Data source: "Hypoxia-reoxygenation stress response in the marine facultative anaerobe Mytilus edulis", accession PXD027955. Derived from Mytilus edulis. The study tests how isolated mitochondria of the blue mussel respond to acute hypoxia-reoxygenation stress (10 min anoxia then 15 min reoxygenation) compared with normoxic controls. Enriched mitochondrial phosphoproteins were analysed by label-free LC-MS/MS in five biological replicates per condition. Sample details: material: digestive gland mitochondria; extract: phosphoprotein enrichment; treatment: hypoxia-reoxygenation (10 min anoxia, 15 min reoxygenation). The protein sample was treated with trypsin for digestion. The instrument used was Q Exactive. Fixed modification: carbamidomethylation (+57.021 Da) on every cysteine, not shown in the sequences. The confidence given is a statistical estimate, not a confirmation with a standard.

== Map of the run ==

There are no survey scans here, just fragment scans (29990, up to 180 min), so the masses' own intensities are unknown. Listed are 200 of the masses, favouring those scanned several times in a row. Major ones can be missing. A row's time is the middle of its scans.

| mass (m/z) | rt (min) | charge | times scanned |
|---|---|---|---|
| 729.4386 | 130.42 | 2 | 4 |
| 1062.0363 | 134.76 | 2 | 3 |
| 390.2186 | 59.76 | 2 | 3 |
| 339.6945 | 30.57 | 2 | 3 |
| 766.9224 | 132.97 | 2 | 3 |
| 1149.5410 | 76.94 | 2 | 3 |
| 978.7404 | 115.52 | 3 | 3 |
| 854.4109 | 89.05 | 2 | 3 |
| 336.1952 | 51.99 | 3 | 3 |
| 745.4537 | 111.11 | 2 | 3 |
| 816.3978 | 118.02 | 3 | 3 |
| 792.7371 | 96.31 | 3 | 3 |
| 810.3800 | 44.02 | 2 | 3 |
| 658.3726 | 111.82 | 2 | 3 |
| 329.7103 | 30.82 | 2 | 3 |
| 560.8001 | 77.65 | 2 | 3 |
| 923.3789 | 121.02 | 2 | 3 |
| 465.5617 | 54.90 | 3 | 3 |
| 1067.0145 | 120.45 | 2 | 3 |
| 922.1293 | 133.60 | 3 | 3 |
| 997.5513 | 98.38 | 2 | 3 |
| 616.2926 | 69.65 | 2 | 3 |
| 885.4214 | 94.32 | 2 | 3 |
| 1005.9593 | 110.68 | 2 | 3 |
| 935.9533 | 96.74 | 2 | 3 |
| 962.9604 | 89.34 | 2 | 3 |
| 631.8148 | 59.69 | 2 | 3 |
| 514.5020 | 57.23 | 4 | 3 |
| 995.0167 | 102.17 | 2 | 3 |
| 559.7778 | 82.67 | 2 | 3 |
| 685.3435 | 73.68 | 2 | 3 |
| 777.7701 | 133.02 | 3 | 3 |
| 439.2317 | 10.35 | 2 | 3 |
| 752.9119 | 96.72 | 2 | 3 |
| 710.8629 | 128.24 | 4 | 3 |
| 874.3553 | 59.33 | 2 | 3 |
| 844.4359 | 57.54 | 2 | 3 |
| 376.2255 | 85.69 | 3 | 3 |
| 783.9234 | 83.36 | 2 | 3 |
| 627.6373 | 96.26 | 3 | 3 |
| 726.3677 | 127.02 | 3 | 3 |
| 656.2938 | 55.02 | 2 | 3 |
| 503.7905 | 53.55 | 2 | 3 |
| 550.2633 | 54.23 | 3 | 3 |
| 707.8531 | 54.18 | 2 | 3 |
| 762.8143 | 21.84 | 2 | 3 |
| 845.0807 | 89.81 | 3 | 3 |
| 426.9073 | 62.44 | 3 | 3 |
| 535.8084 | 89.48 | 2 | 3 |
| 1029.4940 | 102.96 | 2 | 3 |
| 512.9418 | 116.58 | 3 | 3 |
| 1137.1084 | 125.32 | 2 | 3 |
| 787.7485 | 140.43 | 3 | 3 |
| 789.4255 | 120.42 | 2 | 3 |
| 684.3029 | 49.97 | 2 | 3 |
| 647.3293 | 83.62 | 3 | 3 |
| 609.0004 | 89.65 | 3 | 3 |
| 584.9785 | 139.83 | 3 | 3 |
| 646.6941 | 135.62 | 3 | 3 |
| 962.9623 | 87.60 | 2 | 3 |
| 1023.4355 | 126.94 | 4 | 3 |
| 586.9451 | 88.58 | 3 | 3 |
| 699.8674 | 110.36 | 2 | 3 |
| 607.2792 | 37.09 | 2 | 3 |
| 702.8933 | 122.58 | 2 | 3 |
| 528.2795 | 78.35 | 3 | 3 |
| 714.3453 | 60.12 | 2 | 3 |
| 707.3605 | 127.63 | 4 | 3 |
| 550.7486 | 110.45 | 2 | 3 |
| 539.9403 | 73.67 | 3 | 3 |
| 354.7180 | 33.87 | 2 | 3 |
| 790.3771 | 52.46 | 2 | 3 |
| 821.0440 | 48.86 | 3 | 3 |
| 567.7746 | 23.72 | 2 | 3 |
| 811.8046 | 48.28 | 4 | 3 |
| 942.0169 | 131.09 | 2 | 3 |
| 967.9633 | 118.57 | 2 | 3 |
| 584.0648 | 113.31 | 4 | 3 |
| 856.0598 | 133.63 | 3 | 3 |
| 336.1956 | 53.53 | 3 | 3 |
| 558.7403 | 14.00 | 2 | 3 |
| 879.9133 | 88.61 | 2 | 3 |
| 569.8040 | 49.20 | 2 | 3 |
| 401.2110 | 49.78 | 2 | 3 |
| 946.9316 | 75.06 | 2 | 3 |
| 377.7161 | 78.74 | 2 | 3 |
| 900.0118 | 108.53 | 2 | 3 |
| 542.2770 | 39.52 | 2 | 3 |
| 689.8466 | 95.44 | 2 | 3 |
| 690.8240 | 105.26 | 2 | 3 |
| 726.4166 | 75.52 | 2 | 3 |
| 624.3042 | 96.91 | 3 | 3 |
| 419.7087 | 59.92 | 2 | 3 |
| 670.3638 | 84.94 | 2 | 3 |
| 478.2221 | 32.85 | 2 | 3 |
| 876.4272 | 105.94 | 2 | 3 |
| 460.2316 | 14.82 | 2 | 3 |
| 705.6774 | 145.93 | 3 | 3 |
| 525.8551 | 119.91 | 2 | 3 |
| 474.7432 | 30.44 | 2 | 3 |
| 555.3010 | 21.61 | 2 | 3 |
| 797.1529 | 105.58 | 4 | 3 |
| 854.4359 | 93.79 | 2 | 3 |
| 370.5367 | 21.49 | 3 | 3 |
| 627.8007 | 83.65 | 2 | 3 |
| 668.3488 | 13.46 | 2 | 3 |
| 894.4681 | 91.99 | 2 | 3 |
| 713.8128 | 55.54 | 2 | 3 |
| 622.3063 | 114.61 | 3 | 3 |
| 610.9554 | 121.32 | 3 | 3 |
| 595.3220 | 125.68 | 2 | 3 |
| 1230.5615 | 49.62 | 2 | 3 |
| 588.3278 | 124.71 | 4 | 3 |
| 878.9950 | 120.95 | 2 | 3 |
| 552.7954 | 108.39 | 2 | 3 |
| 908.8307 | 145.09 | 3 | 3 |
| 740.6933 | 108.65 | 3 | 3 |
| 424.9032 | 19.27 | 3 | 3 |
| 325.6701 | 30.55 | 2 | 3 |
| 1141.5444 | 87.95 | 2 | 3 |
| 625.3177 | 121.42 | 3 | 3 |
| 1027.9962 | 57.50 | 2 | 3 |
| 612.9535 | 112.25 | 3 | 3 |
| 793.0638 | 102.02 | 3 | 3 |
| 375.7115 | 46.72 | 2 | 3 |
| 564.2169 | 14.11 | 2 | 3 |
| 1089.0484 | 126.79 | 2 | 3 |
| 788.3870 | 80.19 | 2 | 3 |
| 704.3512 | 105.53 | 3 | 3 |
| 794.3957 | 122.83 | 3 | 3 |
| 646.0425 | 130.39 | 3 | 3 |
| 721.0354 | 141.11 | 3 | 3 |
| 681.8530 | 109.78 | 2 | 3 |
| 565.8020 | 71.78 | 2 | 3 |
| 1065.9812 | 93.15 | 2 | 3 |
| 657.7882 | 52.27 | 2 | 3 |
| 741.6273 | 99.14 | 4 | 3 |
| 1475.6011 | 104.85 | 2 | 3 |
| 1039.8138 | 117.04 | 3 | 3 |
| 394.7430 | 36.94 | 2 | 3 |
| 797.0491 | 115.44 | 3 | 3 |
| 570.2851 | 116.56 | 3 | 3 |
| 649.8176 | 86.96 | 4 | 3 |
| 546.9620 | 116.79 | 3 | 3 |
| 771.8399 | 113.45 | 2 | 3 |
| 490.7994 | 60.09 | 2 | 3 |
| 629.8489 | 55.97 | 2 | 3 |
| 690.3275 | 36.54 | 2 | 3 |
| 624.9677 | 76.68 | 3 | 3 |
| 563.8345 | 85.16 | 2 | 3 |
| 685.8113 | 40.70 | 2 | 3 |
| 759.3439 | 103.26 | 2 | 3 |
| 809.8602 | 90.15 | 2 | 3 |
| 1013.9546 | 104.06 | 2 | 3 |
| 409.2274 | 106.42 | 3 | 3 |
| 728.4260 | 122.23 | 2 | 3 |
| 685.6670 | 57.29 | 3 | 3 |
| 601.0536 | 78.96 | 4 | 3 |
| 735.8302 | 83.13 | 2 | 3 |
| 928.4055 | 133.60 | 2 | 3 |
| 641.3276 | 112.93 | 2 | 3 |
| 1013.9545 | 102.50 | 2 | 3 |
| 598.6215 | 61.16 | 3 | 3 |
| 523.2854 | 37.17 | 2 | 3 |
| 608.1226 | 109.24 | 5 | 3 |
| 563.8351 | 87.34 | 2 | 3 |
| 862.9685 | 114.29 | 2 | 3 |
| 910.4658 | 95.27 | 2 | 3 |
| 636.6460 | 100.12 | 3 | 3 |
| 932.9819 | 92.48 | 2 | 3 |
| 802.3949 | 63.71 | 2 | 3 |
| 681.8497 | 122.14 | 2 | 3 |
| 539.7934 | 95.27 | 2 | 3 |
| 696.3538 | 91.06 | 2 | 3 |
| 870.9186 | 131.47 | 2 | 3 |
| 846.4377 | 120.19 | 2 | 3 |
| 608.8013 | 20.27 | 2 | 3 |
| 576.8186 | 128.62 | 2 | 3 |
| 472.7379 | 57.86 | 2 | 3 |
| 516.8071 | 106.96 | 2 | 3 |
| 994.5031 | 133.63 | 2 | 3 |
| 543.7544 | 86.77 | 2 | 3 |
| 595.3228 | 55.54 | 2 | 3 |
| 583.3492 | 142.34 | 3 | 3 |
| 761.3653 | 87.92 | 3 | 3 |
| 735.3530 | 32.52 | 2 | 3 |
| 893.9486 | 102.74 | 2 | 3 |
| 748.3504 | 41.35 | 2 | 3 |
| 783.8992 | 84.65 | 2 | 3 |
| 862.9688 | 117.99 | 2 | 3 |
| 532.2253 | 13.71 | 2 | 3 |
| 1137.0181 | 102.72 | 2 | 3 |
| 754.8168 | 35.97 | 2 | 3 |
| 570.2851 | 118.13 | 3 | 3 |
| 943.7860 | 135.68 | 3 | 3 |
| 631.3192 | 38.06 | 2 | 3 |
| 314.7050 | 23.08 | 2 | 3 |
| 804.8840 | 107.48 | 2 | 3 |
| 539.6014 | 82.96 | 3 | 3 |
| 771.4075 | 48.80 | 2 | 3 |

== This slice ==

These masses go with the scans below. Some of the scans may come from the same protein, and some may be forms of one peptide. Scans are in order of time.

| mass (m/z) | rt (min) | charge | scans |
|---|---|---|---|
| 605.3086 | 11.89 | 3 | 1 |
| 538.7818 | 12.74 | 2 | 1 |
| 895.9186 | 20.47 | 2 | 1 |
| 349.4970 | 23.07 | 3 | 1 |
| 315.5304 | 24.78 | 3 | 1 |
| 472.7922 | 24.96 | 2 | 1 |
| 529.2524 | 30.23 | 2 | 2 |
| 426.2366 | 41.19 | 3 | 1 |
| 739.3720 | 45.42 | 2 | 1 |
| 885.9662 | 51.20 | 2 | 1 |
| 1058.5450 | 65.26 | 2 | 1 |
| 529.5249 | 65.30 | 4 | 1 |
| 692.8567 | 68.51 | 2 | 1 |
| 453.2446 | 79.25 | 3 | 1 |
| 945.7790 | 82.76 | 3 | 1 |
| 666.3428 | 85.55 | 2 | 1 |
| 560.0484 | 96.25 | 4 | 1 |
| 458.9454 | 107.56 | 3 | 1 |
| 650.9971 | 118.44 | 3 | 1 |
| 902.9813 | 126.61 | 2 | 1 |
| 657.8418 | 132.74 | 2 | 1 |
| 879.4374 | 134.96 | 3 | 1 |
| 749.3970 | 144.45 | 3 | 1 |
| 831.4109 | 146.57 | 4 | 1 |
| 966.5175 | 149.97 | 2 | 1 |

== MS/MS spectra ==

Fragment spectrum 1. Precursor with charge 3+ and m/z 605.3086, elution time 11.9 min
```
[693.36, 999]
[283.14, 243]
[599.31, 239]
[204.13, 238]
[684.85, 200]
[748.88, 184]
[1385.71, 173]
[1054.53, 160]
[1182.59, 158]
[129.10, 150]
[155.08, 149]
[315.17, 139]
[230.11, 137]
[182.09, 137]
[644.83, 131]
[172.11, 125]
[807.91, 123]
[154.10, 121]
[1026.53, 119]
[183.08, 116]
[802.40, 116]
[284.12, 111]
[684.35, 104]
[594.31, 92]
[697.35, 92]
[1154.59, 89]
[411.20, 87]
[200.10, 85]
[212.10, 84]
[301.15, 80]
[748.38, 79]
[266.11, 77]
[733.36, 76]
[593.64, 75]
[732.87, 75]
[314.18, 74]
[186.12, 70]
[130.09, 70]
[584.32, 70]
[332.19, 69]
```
Fragment annotation: 129.10: y1-H2O; 130.09: y1-NH3; 186.12: y2-H2O; 204.13: y2; 599.31: prec-NH3+++; 697.35: b12-H2O++; 1154.59: a10; 1182.59: b10
Best match: QQNPTEKQLDQTPTGK with an M+1 precursor
Match probability: 55%
Other contenders: GAATAAEKM[Oxidation]TSLDEFKK, probability 15%; something else, probability 30%
Different peptides fit this precursor.
From: C2H2-type domain-containing protein (MEDL_4351, A0A8S3PYV3), if the peptide is right

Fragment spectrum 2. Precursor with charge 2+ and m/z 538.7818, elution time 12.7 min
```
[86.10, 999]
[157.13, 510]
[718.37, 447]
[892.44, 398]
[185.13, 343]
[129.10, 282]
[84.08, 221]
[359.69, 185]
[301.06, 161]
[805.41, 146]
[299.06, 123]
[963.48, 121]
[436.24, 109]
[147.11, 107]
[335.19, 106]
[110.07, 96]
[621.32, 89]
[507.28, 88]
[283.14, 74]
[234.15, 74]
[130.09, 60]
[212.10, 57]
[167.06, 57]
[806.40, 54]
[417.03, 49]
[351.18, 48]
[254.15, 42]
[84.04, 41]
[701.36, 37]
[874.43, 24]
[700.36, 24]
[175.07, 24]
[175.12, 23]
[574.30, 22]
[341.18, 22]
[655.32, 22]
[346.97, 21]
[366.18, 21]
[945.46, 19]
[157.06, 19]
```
Fragment annotation: 84.08: K-NH3 immonium; 86.10: L/I immonium; 129.10: y1-H2O; 130.09: y1-NH3; 147.11: y1; 157.06: int. SS-H2O; 157.13: a2; 175.07: int. SS; 185.13: b2; 212.10: int. PN; 234.15: y2; 254.15: b3-H2O; 283.14: int. PNA; 335.19: y3; 341.18: b4-H2O; 351.18: y7-NH3++; 359.69: y7++; 436.24: y4; 507.28: y5; 621.32: y6; 700.36: y7-H2O; 718.37: y7; 805.41: y8; 874.43: y9-H2O; 892.44: y9; 945.46: y10-H2O; 963.48: y10
Best match: LASSPNATTSK
Match probability: 99%
From: ADP-ribosyl cyclase/cyclic ADP-ribose hydrolase (MEDL_7512, A0A8S3QEN3)

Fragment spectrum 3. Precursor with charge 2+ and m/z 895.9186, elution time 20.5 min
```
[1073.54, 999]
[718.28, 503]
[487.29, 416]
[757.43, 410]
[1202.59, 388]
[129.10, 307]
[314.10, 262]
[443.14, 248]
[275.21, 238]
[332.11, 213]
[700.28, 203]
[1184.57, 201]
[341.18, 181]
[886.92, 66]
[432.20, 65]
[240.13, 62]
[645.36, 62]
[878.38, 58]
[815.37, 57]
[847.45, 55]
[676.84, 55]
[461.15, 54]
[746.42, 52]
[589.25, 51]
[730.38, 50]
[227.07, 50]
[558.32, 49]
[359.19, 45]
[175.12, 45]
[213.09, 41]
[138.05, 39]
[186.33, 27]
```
Fragment annotation: 129.10: y1-H2O; 213.09: int. PD; 227.07: b2-H2O; 275.21: y2; 314.10: b3-H2O; 332.11: b3; 341.18: int. PDK; 443.14: b4-H2O; 461.15: b4; 487.29: y4; 558.32: y5; 589.25: b5; 645.36: y6; 700.28: b6-H2O; 718.28: b6; 730.38: y13++; 847.45: y8; 886.92: prec-H2O++; 1073.54: y10; 1184.57: y11-H2O; 1202.59: y11
Best match: [Acetyl]-SDSEKEPETTSAPDKK
Match probability: 99%
From: YBX1 (MEDL_41175, A0A8S3TBN4)

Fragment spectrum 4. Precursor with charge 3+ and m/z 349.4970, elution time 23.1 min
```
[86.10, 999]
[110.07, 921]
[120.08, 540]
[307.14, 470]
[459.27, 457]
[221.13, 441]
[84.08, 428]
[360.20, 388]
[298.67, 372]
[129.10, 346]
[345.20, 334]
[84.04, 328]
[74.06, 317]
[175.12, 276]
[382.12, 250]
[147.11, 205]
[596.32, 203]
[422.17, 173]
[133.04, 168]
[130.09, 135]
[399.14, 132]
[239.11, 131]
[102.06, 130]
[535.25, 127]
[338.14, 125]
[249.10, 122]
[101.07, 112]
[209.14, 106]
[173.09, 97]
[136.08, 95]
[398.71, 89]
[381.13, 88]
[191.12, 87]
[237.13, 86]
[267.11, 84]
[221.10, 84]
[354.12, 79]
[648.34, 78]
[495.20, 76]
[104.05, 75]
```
Fragment annotation: 74.06: y1++; 84.08: K-NH3 immonium; 86.10: L/I immonium; 110.07: H immonium; 129.10: y1-H2O; 130.09: y1-NH3; 133.04: a1; 147.11: y1; 307.14: y2; 381.13: b3-H2O; 399.14: b3; 422.17: y3; 535.25: y4; 648.34: y5
Best match: CTHILDCK
Match probability: 99%
From: Calcium-transporting ATPase (MEDL_42042, A0A8S3TCB2)

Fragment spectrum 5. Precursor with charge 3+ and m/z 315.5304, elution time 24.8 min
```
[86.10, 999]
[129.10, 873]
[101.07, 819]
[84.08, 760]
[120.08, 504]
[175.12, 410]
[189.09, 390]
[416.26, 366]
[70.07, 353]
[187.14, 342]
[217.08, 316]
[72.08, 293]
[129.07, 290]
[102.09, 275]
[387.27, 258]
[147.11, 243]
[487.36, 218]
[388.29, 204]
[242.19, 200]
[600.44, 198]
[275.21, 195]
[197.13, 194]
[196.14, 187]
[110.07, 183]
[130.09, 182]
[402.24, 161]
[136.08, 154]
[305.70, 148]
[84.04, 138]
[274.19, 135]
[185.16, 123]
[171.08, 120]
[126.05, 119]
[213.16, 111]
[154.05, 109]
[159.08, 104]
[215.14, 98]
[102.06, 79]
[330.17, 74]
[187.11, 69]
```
Fragment annotation: 72.08: V immonium; 84.04: E-H2O immonium; 84.08: K-NH3 immonium; 86.10: L/I immonium; 101.07: a2; 102.06: E immonium; 129.07: b2; 129.10: y1-H2O; 130.09: y1-NH3; 147.11: y1; 275.21: y2; 330.17: int. SEI; 388.29: y3; 487.36: y4; 600.44: y5
Best match: GASEIVLKK
Match probability: 99%
From: Calcium-transporting ATPase (MEDL_42042, A0A8S3TCB2)

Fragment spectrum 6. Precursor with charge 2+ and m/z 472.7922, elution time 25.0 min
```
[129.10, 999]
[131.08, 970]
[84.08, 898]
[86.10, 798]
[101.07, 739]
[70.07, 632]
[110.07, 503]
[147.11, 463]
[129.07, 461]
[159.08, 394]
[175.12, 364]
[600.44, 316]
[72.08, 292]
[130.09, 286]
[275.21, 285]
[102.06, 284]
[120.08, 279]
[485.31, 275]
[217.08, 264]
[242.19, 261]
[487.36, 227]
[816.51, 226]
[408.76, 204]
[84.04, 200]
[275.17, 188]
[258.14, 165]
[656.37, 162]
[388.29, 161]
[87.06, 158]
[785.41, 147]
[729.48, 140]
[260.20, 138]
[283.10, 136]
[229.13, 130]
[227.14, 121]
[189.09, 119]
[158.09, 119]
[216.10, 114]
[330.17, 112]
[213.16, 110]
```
The same neutral mass as scan 5, in a different charge state and at about the same time. Recurring here: scan 5's b2, y1, y2, y3, y4 and y5.
Fragment annotation: 72.08: V immonium; 84.04: E-H2O immonium; 84.08: K-NH3 immonium; 86.10: L/I immonium; 101.07: a2; 102.06: E immonium; 129.07: b2; 129.10: y1-H2O; 130.09: y1-NH3; 147.11: y1; 216.10: b3; 275.21: y2; 330.17: int. SEI; 388.29: y3; 408.76: y7++; 487.36: y4; 600.44: y5; 729.48: y6; 816.51: y7
Best match: GASEIVLKK
Match probability: 99%
From: Calcium-transporting ATPase (MEDL_42042, A0A8S3TCB2)

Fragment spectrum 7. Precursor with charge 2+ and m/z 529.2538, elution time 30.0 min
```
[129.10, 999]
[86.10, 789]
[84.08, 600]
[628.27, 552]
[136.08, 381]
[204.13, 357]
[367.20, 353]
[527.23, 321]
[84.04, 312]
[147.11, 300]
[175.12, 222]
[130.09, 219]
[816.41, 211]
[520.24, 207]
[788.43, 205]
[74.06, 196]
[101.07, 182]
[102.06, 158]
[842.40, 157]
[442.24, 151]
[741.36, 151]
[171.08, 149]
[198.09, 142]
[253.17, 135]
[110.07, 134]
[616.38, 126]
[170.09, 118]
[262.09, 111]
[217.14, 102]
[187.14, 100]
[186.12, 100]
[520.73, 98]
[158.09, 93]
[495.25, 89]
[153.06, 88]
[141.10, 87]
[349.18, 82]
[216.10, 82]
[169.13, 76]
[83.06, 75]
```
Fragment annotation: 74.06: T immonium; 84.04: Q-NH3 immonium; 84.08: K-NH3 immonium; 86.10: L/I immonium; 101.07: a1; 129.10: y1-H2O; 130.09: y1-NH3; 136.08: Y immonium; 147.11: y1; 186.12: y2-H2O; 198.09: b2-H2O; 204.13: y2; 216.10: b2; 262.09: int. TC; 349.18: y3-H2O; 367.20: y3; 520.24: prec-H2O++; 520.73: prec-NH3++; 527.23: y4; 628.27: y5; 741.36: y6; 842.40: y7
Best match: QSTLTCYGK
Match probability: 99%
From: DDB1 (MEDL_36948, A0A8S3SVY9)

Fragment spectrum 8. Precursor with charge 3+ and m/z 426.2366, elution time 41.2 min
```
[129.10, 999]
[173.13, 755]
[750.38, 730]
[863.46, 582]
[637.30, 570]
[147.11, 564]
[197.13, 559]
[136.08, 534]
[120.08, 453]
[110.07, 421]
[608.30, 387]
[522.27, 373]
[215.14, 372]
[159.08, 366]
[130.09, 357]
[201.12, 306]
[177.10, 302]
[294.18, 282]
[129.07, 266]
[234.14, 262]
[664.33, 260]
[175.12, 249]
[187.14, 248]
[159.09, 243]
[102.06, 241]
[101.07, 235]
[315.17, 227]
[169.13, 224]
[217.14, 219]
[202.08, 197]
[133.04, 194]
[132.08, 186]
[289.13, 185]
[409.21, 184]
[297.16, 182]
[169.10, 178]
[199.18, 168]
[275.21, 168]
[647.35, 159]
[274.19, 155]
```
Fragment annotation: 129.10: y1-H2O; 130.09: y1-NH3; 133.04: C(cam) immonium; 147.11: y1; 275.21: y2; 297.16: int. NSI-H2O; 315.17: int. NSI; 522.27: y4; 637.30: y5; 750.38: y6; 863.46: y7
Best match: VNSIILDSCKK
Match probability: 98%
From: CAP1_2 (MEDL_35363, A0A8S3SJS5)

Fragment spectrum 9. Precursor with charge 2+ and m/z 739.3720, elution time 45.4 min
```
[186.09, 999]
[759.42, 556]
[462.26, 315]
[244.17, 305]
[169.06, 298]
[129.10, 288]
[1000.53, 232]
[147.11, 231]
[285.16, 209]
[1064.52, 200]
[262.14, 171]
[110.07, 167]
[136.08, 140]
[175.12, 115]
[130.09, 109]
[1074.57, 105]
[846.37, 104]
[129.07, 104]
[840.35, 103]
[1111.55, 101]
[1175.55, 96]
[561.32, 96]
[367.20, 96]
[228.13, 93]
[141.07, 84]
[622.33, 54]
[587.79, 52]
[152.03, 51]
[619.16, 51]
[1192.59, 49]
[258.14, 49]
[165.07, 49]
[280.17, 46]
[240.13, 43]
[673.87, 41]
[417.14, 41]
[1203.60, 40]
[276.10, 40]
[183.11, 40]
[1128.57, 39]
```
Fragment annotation: 129.10: y1-H2O; 130.09: y1-NH3; 147.11: y1; 169.06: b2-NH3; 186.09: b2; 228.13: int. QV; 262.14: y2; 285.16: b3; 462.26: y4; 561.32: y5; 587.79: y11-H2O++; 759.42: y7; 1000.53: y10-CH4SO; 1064.52: y10; 1175.55: y11-NH3; 1192.59: y11
Best match: GQVQGTM[Oxidation]PTVSIDK with an M+1 precursor
Match probability: 99%
From: CAP1_2 (MEDL_35363, A0A8S3SJS5)

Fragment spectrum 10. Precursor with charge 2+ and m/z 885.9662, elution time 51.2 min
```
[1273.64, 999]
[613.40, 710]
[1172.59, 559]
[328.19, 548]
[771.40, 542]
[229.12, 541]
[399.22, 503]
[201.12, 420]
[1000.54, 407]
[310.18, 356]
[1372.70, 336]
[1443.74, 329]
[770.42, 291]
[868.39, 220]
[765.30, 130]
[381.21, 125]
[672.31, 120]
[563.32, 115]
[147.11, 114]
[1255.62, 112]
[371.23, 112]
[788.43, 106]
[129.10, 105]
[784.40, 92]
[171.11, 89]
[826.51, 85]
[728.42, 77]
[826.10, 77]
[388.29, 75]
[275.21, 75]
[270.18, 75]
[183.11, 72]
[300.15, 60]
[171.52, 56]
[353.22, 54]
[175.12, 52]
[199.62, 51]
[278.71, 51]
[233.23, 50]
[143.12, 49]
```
Fragment annotation: 129.10: y1-H2O; 143.12: int. VA-CO; 147.11: y1; 171.11: int. VA; 201.12: a2; 229.12: b2; 270.18: int. VVA; 275.21: y2; 310.18: b3-H2O; 328.19: b3; 371.23: a4; 381.21: b4-H2O; 388.29: y3; 399.22: b4; 613.40: y6; 728.42: y7; 1000.54: y10; 1172.59: y12; 1255.62: y13-H2O; 1273.64: y13; 1372.70: y14; 1443.74: y15
Best match: EVVAVTGDGTNDGPALKK
Match probability: 99%
From: Calcium-transporting ATPase (MEDL_42042, A0A8S3TCB2)

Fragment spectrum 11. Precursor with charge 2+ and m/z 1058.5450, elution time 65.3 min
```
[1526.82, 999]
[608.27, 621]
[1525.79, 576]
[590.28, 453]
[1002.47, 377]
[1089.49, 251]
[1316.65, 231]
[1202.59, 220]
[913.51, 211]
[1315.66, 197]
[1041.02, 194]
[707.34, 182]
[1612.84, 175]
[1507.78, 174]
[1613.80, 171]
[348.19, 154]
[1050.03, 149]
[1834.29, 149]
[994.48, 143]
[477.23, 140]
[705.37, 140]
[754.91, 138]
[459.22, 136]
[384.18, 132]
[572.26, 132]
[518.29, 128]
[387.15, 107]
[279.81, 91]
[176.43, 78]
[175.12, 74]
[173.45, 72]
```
Fragment annotation: 348.19: y4; 384.18: b4-H2O; 459.22: y5-H2O; 477.23: y5; 572.26: b6-H2O; 590.28: b6; 608.27: y6; 707.34: y7; 913.51: b9; 1002.47: y10; 1089.49: y11; 1202.59: y12; 1315.66: y13; 1507.78: b15; 1525.79: y15; 1612.84: y16
Best match: KGESTSPILLSGTHVMEGSGK with an M+1 precursor
Match probability: 99%
From: Calcium-transporting ATPase (MEDL_42042, A0A8S3TCB2)

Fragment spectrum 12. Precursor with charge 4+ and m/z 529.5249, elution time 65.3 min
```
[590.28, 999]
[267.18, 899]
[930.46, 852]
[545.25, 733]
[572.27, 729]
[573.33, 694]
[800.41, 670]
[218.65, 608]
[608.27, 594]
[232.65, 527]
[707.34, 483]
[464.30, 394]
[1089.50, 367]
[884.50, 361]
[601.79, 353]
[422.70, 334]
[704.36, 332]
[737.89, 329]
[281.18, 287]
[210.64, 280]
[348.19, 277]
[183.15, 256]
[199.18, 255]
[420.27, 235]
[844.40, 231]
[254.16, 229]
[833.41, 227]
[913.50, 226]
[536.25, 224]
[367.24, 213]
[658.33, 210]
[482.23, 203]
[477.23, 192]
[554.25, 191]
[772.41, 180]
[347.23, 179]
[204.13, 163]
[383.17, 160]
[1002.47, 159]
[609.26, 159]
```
Fragment annotation: 204.13: y2; 348.19: y4; 383.17: int. SGTH; 422.70: y8++; 477.23: y5; 536.25: y11-H2O++; 545.25: y11++; 572.27: b6-H2O; 590.28: b6; 601.79: y12++; 608.27: y6; 658.33: y13++; 707.34: y7; 772.41: a8; 800.41: b8; 844.40: y8; 913.50: b9; 1002.47: y10; 1089.50: y11
Best match: KGESTSPILLSGTHVMEGSGK
Match probability: 99%
From: Calcium-transporting ATPase (MEDL_42042, A0A8S3TCB2)
Probably co-isolated: LPRPPPPEMPESLK, charge 3, m/z 529.96; its peaks: 347.23: y3; 367.24: b3; 464.30: b4; 704.36: y6; 833.41: y7; 884.50: b8; 930.46: y8

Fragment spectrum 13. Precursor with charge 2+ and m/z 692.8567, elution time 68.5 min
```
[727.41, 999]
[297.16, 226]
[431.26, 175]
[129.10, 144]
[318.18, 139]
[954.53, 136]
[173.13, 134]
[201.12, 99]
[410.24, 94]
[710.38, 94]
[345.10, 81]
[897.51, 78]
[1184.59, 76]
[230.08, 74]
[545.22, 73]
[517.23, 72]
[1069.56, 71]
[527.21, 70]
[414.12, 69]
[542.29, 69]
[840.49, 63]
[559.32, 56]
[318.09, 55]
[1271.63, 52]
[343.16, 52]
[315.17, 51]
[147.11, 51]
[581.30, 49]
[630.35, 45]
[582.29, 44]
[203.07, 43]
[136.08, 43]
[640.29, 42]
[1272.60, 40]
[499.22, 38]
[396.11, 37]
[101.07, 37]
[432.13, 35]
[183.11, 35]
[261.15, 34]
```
Fragment annotation: 101.07: Q immonium; 129.10: y1-H2O; 147.11: y1; 173.13: a2; 183.11: b2-H2O; 201.12: b2; 203.07: int. SD; 230.08: int. DGG; 261.15: y2; 297.16: int. PAQ; 318.09: int. SDD; 318.18: y3; 343.16: int. DGGL; 345.10: int. DDGG; 410.24: int. LPAQ; 431.26: y4; 517.23: a6; 527.21: b6-H2O; 542.29: y5-NH3; 545.22: b6; 559.32: y5; 581.30: int. PAQLGN; 630.35: y6; 640.29: b7-H2O; 710.38: y7-NH3; 727.41: y7; 840.49: y8; 897.51: y9; 954.53: y10; 1069.56: y11; 1184.59: y12; 1271.63: y13
Best match: LSDDGGLPAQLGNK
Match probability: 99%
From: Calcium-transporting ATPase (MEDL_42042, A0A8S3TCB2)

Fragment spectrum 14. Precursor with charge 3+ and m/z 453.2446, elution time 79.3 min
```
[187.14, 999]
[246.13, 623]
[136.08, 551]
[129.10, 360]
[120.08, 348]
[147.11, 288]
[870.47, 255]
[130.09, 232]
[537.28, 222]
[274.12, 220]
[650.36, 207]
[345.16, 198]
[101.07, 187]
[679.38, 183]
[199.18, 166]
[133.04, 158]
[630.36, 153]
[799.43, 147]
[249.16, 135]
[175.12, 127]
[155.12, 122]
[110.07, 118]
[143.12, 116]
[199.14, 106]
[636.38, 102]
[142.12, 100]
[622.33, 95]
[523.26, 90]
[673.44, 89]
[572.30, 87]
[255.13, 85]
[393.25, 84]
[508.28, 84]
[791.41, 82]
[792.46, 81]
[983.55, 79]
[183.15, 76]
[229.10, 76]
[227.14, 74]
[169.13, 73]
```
Fragment annotation: 120.08: F immonium; 129.10: y1-H2O; 130.09: y1-NH3; 133.04: C(cam) immonium; 136.08: Y immonium; 147.11: y1; 187.14: a2; 246.13: y4-NH3++; 274.12: int. IC; 345.16: int. CLA; 393.25: y3; 508.28: y4; 572.30: y9++; 636.38: y5; 799.43: y6; 870.47: y7; 983.55: y8
Best match: TICLAYKDFVK
Match probability: 99%
From: Calcium-transporting ATPase (MEDL_42042, A0A8S3TCB2)

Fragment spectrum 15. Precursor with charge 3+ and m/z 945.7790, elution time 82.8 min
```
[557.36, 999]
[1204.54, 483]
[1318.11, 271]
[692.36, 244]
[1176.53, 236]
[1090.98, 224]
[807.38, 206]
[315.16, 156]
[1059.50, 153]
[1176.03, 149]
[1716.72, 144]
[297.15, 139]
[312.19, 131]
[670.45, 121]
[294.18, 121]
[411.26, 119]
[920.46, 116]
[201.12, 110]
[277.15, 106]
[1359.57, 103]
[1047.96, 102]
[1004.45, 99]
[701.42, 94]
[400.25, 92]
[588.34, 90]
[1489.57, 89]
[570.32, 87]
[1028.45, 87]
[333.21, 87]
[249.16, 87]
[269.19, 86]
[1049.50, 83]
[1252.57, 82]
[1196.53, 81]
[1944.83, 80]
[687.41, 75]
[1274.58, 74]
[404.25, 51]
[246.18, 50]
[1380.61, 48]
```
Fragment annotation: 201.12: b2; 246.18: y2; 297.15: b4-H2O; 315.16: b4; 333.21: y3; 404.25: y4; 692.36: y7; 807.38: y8; 920.46: y9; 1049.50: y10; 1090.98: y20++; 1176.03: y22++; 1176.53: y22++ 13C; 1204.54: y23++; 1252.57: y24-NH3++; 1318.11: y26++; 1380.61: y13
Best match: SIGGLGGLSSPREEDESDELDSSNASVK
Match probability: 90%
From: Phospholipase A2 (MEDL_16786, A0A8S3R3C6)

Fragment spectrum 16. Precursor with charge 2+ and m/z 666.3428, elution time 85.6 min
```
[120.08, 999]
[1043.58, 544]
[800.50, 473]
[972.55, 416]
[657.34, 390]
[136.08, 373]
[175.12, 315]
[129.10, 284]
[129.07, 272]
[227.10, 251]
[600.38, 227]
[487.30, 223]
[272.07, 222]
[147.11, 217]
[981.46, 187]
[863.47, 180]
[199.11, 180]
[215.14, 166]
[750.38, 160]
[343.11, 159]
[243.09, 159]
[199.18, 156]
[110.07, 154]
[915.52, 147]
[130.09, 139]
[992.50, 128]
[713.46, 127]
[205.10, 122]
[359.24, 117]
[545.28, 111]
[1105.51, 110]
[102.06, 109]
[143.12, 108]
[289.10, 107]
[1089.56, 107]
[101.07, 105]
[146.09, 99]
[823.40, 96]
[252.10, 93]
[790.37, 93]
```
Fragment annotation: 101.07: a1; 129.07: int. AG; 175.12: y1; 272.07: b2-NH3; 289.10: b2; 343.11: b3-NH3; 359.24: y3; 487.30: y4; 600.38: y5; 657.34: prec-H2O++; 713.46: y6; 800.50: y7; 915.52: y8; 972.55: y9; 1043.58: y10
Best match: QCAGDSLIQALR
Match probability: 99%
From: ADP-ribosyl cyclase/cyclic ADP-ribose hydrolase (MEDL_7512, A0A8S3QEN3)

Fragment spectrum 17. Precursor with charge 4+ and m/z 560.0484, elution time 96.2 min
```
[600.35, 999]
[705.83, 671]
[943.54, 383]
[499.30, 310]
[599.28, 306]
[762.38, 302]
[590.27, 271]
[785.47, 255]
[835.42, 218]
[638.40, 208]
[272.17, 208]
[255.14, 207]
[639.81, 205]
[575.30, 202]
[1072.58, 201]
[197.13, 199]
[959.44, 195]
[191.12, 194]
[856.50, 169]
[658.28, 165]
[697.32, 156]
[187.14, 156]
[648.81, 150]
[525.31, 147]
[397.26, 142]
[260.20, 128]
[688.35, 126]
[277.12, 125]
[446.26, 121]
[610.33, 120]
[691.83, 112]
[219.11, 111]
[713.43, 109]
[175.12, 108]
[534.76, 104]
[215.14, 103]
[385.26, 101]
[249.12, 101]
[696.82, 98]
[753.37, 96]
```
Fragment annotation: no ion series assigned
Best match: no peptide assigned

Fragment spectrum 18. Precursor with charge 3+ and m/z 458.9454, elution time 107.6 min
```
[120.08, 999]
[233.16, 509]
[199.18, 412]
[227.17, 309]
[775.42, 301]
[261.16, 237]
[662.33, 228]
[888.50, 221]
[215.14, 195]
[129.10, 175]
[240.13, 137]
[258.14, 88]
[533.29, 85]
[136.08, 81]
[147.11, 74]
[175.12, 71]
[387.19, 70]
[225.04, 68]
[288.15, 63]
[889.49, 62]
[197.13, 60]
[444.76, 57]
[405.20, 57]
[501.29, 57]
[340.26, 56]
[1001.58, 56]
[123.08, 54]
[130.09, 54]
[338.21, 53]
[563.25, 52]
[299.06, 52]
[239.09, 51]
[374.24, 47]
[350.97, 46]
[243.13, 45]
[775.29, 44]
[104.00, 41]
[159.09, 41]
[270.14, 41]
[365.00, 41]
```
Fragment annotation: 120.08: F immonium; 129.10: y1-H2O; 130.09: y1-NH3; 147.11: y1; 199.18: int. LL-CO; 215.14: int. LE-CO; 227.17: int. LL; 233.16: a2; 243.13: int. LE; 258.14: y2-H2O; 261.16: b2; 340.26: int. LLL; 374.24: b3; 387.19: y3-H2O; 405.20: y3; 444.76: y7++; 501.29: y8++; 533.29: y4; 662.33: y5; 775.42: y6; 888.50: y7; 1001.58: y8
Best match: LFLLLLEKEEK
Match probability: 99%
From: DDB1 (MEDL_36948, A0A8S3SVY9)

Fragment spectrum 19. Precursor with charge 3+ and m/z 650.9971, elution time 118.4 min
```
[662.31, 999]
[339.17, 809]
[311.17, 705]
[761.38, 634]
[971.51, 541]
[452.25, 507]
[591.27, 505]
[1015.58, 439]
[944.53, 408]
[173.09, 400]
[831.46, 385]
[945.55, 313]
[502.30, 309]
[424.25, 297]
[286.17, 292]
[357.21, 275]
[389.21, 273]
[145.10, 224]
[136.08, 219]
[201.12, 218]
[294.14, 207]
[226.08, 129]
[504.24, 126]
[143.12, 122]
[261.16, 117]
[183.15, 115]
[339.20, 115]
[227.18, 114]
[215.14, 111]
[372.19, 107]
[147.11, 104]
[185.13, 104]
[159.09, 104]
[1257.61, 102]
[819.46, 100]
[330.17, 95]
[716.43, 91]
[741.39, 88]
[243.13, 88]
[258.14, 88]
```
Fragment annotation: no ion series assigned
Best match: none found
Some peaks fit a peptide that may have been co-isolated: TAIAIDTIINQK, charge 2, m/z 650.88; its peaks: 147.11: y1; 173.09: b2; 286.17: b3; 357.21: b4; 389.21: y3; 502.30: y4; 716.43: y6; 831.46: y7; 1015.58: y9

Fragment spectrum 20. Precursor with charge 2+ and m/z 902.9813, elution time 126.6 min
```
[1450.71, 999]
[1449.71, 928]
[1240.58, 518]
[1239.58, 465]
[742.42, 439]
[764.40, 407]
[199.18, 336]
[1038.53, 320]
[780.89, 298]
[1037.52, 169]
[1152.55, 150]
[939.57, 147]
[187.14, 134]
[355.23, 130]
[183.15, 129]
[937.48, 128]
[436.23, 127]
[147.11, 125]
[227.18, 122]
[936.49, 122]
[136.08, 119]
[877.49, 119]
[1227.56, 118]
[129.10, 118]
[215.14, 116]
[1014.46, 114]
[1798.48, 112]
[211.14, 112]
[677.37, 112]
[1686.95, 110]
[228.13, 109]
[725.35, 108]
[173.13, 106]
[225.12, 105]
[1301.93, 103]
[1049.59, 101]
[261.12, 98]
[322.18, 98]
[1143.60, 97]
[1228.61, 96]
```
Fragment annotation: 183.15: int. PL-CO; 199.18: a2; 211.14: int. PL; 227.18: b2; 355.23: b3; 436.23: y3; 677.37: y6; 725.35: y13++; 764.40: y7; 780.89: y14-NH3++; 877.49: y8; 1037.52: y9; 1038.53: y9 13C; 1152.55: y10; 1239.58: y11; 1240.58: y11 13C; 1449.71: y13; 1450.71: y13 13C
Best match: LLQPLSDCISAAVNFR with an M+1 precursor
Match probability: 99%
From: CAP1_2 (MEDL_35363, A0A8S3SJS5)

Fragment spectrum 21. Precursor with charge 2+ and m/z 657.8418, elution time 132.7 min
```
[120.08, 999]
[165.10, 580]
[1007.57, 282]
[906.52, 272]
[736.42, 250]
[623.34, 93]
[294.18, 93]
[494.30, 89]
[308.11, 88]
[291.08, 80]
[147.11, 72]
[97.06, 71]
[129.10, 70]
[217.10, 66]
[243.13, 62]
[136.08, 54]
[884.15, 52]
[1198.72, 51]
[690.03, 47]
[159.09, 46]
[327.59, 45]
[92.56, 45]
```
Fragment annotation: 120.08: F immonium; 129.10: y1-H2O; 147.11: y1; 243.13: int. LE; 294.18: y2; 308.11: b2; 494.30: y4; 623.34: y5; 736.42: y6; 906.52: y8; 1007.57: y9
Best match: FCTGILESLFK
Match probability: 99%
From: ADP-ribosyl cyclase/cyclic ADP-ribose hydrolase (MEDL_7512, A0A8S3QEN3)

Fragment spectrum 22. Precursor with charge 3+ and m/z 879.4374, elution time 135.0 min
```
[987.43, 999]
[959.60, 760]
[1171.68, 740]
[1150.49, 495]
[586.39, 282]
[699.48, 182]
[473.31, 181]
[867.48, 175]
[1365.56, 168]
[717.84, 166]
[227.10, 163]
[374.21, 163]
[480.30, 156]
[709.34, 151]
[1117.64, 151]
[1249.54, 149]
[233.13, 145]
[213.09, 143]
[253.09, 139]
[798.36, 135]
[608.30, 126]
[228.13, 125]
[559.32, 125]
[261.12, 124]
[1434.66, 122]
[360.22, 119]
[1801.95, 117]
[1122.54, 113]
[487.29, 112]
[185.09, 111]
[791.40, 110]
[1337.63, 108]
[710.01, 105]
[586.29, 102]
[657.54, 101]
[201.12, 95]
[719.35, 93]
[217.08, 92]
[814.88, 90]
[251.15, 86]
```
Fragment annotation: 185.09: int. PD-CO; 213.09: int. PD; 217.08: int. DT; 228.13: b2; 233.13: int. PY-CO; 261.12: int. PY; 360.22: y3; 374.21: int. PYI; 473.31: y4; 480.30: y8++; 487.29: int. PYII; 586.39: y5; 699.48: y6; 709.34: b6; 959.60: y8; 987.43: b8; 1150.49: b9; 1171.68: y10; 1249.54: b10
Best match: NITHGWYDYVDTPDPYIILNVK
Match probability: 99%
From: Phospholipase A2 (MEDL_16786, A0A8S3R3C6)

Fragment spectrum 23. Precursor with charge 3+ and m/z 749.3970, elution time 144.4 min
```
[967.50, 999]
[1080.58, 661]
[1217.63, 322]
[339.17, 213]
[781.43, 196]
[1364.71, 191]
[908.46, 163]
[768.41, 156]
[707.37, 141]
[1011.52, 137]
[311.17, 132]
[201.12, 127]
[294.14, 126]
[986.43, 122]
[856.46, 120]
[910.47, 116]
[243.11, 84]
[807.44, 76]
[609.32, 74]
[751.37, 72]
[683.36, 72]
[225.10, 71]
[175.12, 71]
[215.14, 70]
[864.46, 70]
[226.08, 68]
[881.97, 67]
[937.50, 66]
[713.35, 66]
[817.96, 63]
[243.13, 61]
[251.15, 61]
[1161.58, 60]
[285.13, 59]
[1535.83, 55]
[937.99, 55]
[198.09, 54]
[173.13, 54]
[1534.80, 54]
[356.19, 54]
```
Fragment annotation: 175.12: y1; 225.10: b2-H2O; 226.08: b2-NH3; 243.11: b2; 251.15: int. HL; 285.13: int. FH; 339.17: b3-NH3; 356.19: b3; 609.32: y10++; 751.37: b7-H2O; 781.43: y6; 864.46: b8-H2O; 881.97: y15++; 910.47: y7; 937.50: y16-NH3++; 967.50: y8; 1011.52: b9-H2O; 1080.58: y9; 1217.63: y10; 1364.71: y11; 1534.80: y13
Best match: QNLQEVGLFHLGEFVNVFR
Match probability: 99%
From: DDB1 (MEDL_36948, A0A8S3SVY9)

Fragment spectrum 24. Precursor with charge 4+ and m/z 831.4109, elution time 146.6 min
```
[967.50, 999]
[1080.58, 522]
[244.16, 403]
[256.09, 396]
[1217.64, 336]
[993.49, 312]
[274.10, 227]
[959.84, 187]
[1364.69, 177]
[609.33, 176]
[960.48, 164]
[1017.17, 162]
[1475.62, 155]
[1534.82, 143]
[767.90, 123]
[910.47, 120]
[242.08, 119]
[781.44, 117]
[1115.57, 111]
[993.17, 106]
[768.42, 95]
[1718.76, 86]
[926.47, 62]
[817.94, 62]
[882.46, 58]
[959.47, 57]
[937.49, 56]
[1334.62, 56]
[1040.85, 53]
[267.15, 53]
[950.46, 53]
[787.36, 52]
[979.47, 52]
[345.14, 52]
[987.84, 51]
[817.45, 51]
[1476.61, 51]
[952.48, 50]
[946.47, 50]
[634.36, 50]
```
Fragment annotation: 256.09: b3-H2O; 274.10: b3; 345.14: b4; 609.33: y10++; 634.36: y5; 767.90: y13++; 781.44: y6; 817.45: y14++; 817.94: y14++ 13C; 910.47: y7; 937.49: y16-NH3++; 950.46: y8-NH3; 959.47: y24+++; 967.50: y8; 979.47: b18++; 993.17: y25+++; 993.49: y25+++ 13C; 1080.58: y9; 1217.64: y10; 1364.69: y11; 1534.82: y13
Best match: DSAATTDEERQNLQEVGLFHLGEFVNVFR with an M+1 precursor
Match probability: 85%
Other contenders: something else, probability 15%
From: DDB1 (MEDL_36948, A0A8S3SVY9)

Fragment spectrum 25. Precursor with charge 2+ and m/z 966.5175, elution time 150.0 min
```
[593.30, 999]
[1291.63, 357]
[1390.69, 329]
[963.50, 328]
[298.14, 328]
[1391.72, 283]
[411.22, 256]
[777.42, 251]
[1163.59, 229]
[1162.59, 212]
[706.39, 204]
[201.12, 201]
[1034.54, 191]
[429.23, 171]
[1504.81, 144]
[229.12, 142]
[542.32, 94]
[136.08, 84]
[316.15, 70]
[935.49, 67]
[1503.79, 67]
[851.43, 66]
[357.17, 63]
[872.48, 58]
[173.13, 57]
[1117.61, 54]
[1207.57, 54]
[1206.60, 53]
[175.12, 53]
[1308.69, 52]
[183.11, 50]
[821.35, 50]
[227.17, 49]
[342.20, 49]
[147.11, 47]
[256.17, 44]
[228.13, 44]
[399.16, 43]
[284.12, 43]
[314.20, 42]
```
Fragment annotation: 136.08: Y immonium; 175.12: y1; 201.12: a2; 227.17: int. LL; 229.12: b2; 298.14: b3-H2O; 316.15: b3; 342.20: int. LVE; 357.17: int. VEQ; 411.22: b4-H2O; 429.23: b4; 542.32: b5; 593.30: y5; 706.39: y6; 777.42: y7; 963.50: y8; 1034.54: y9; 1162.59: y10; 1163.59: y10 13C; 1291.63: y11; 1390.69: y12; 1503.79: y13
Best match: DISLLVEQAWAIPTYGR
Match probability: 99%
From: ADP-ribosyl cyclase/cyclic ADP-ribose hydrolase (MEDL_7512, A0A8S3QEN3)

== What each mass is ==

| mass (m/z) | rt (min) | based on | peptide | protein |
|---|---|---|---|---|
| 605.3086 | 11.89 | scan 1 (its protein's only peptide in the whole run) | QQNPTEKQLDQTPTGK with an M+1 precursor (uncertain) | C2H2-type domain-containing protein (A0A8S3PYV3), if the peptide is right (rests on one peptide) |
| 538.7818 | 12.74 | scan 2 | LASSPNATTSK | ADP-ribosyl cyclase/cyclic ADP-ribose hydrolase (A0A8S3QEN3) |
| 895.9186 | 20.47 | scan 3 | [Acetyl]-SDSEKEPETTSAPDKK | YBX1 (A0A8S3TBN4) |
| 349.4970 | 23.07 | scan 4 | CTHILDCK | Calcium-transporting ATPase (A0A8S3TCB2) |
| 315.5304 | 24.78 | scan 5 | GASEIVLKK | Calcium-transporting ATPase (A0A8S3TCB2) |
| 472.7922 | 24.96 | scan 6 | GASEIVLKK | Calcium-transporting ATPase (A0A8S3TCB2) |
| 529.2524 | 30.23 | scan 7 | QSTLTCYGK | DDB1 (A0A8S3SVY9) |
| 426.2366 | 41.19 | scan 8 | VNSIILDSCKK | CAP1_2 (A0A8S3SJS5) |
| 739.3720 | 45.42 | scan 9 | GQVQGTM[Oxidation]PTVSIDK with an M+1 precursor | CAP1_2 (A0A8S3SJS5) |
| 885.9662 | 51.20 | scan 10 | EVVAVTGDGTNDGPALKK | Calcium-transporting ATPase (A0A8S3TCB2) |
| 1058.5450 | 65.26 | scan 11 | KGESTSPILLSGTHVMEGSGK with an M+1 precursor | Calcium-transporting ATPase (A0A8S3TCB2) |
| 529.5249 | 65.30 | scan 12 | KGESTSPILLSGTHVMEGSGK | Calcium-transporting ATPase (A0A8S3TCB2) |
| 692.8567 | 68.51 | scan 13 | LSDDGGLPAQLGNK | Calcium-transporting ATPase (A0A8S3TCB2) |
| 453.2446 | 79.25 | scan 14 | TICLAYKDFVK | Calcium-transporting ATPase (A0A8S3TCB2) |
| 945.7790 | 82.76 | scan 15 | SIGGLGGLSSPREEDESDELDSSNASVK | Phospholipase A2 (A0A8S3R3C6) |
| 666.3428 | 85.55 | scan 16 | QCAGDSLIQALR | ADP-ribosyl cyclase/cyclic ADP-ribose hydrolase (A0A8S3QEN3) |
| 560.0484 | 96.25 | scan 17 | not assigned | - |
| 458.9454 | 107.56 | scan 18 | LFLLLLEKEEK | DDB1 (A0A8S3SVY9) |
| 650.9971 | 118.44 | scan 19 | not assigned | - |
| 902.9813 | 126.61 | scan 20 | LLQPLSDCISAAVNFR with an M+1 precursor | CAP1_2 (A0A8S3SJS5) |
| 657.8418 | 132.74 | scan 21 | FCTGILESLFK | ADP-ribosyl cyclase/cyclic ADP-ribose hydrolase (A0A8S3QEN3) |
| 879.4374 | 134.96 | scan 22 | NITHGWYDYVDTPDPYIILNVK | Phospholipase A2 (A0A8S3R3C6) |
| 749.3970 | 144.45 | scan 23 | QNLQEVGLFHLGEFVNVFR | DDB1 (A0A8S3SVY9) |
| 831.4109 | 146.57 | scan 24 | DSAATTDEERQNLQEVGLFHLGEFVNVFR with an M+1 precursor | DDB1 (A0A8S3SVY9) |
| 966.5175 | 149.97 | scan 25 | DISLLVEQAWAIPTYGR | ADP-ribosyl cyclase/cyclic ADP-ribose hydrolase (A0A8S3QEN3) |

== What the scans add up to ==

- Scans 2, 16, 21 and 25: 4 peptides of ADP-ribosyl cyclase/cyclic ADP-ribose hydrolase (MEDL_7512, A0A8S3QEN3). These scans cover residues 147-175, 249-259 and 439-449 of its 799 residues.
- Scans 4, 5, 6, 10, 11, 12, 13 and 14: 6 peptides of Calcium-transporting ATPase (MEDL_42042, A0A8S3TCB2). These scans cover residues 237-257, 540-553, 610-626, 655-665 and 808-825 of its 972 residues.
- Scans 7, 18, 23 and 24: 4 peptides of DDB1 (MEDL_36948, A0A8S3SVY9). These scans cover residues 261-269, 286-296 and 1022-1050 of its 1182 residues.
- Scans 8, 9 and 20: 3 peptides of CAP1_2 (MEDL_35363, A0A8S3SJS5). These scans cover residues 786-801, 1060-1070 and 1092-1105 of its 1167 residues.
- Scans 15 and 22: 2 peptides of Phospholipase A2 (MEDL_16786, A0A8S3R3C6). These scans cover residues 87-108 and 874-901 of its 945 residues.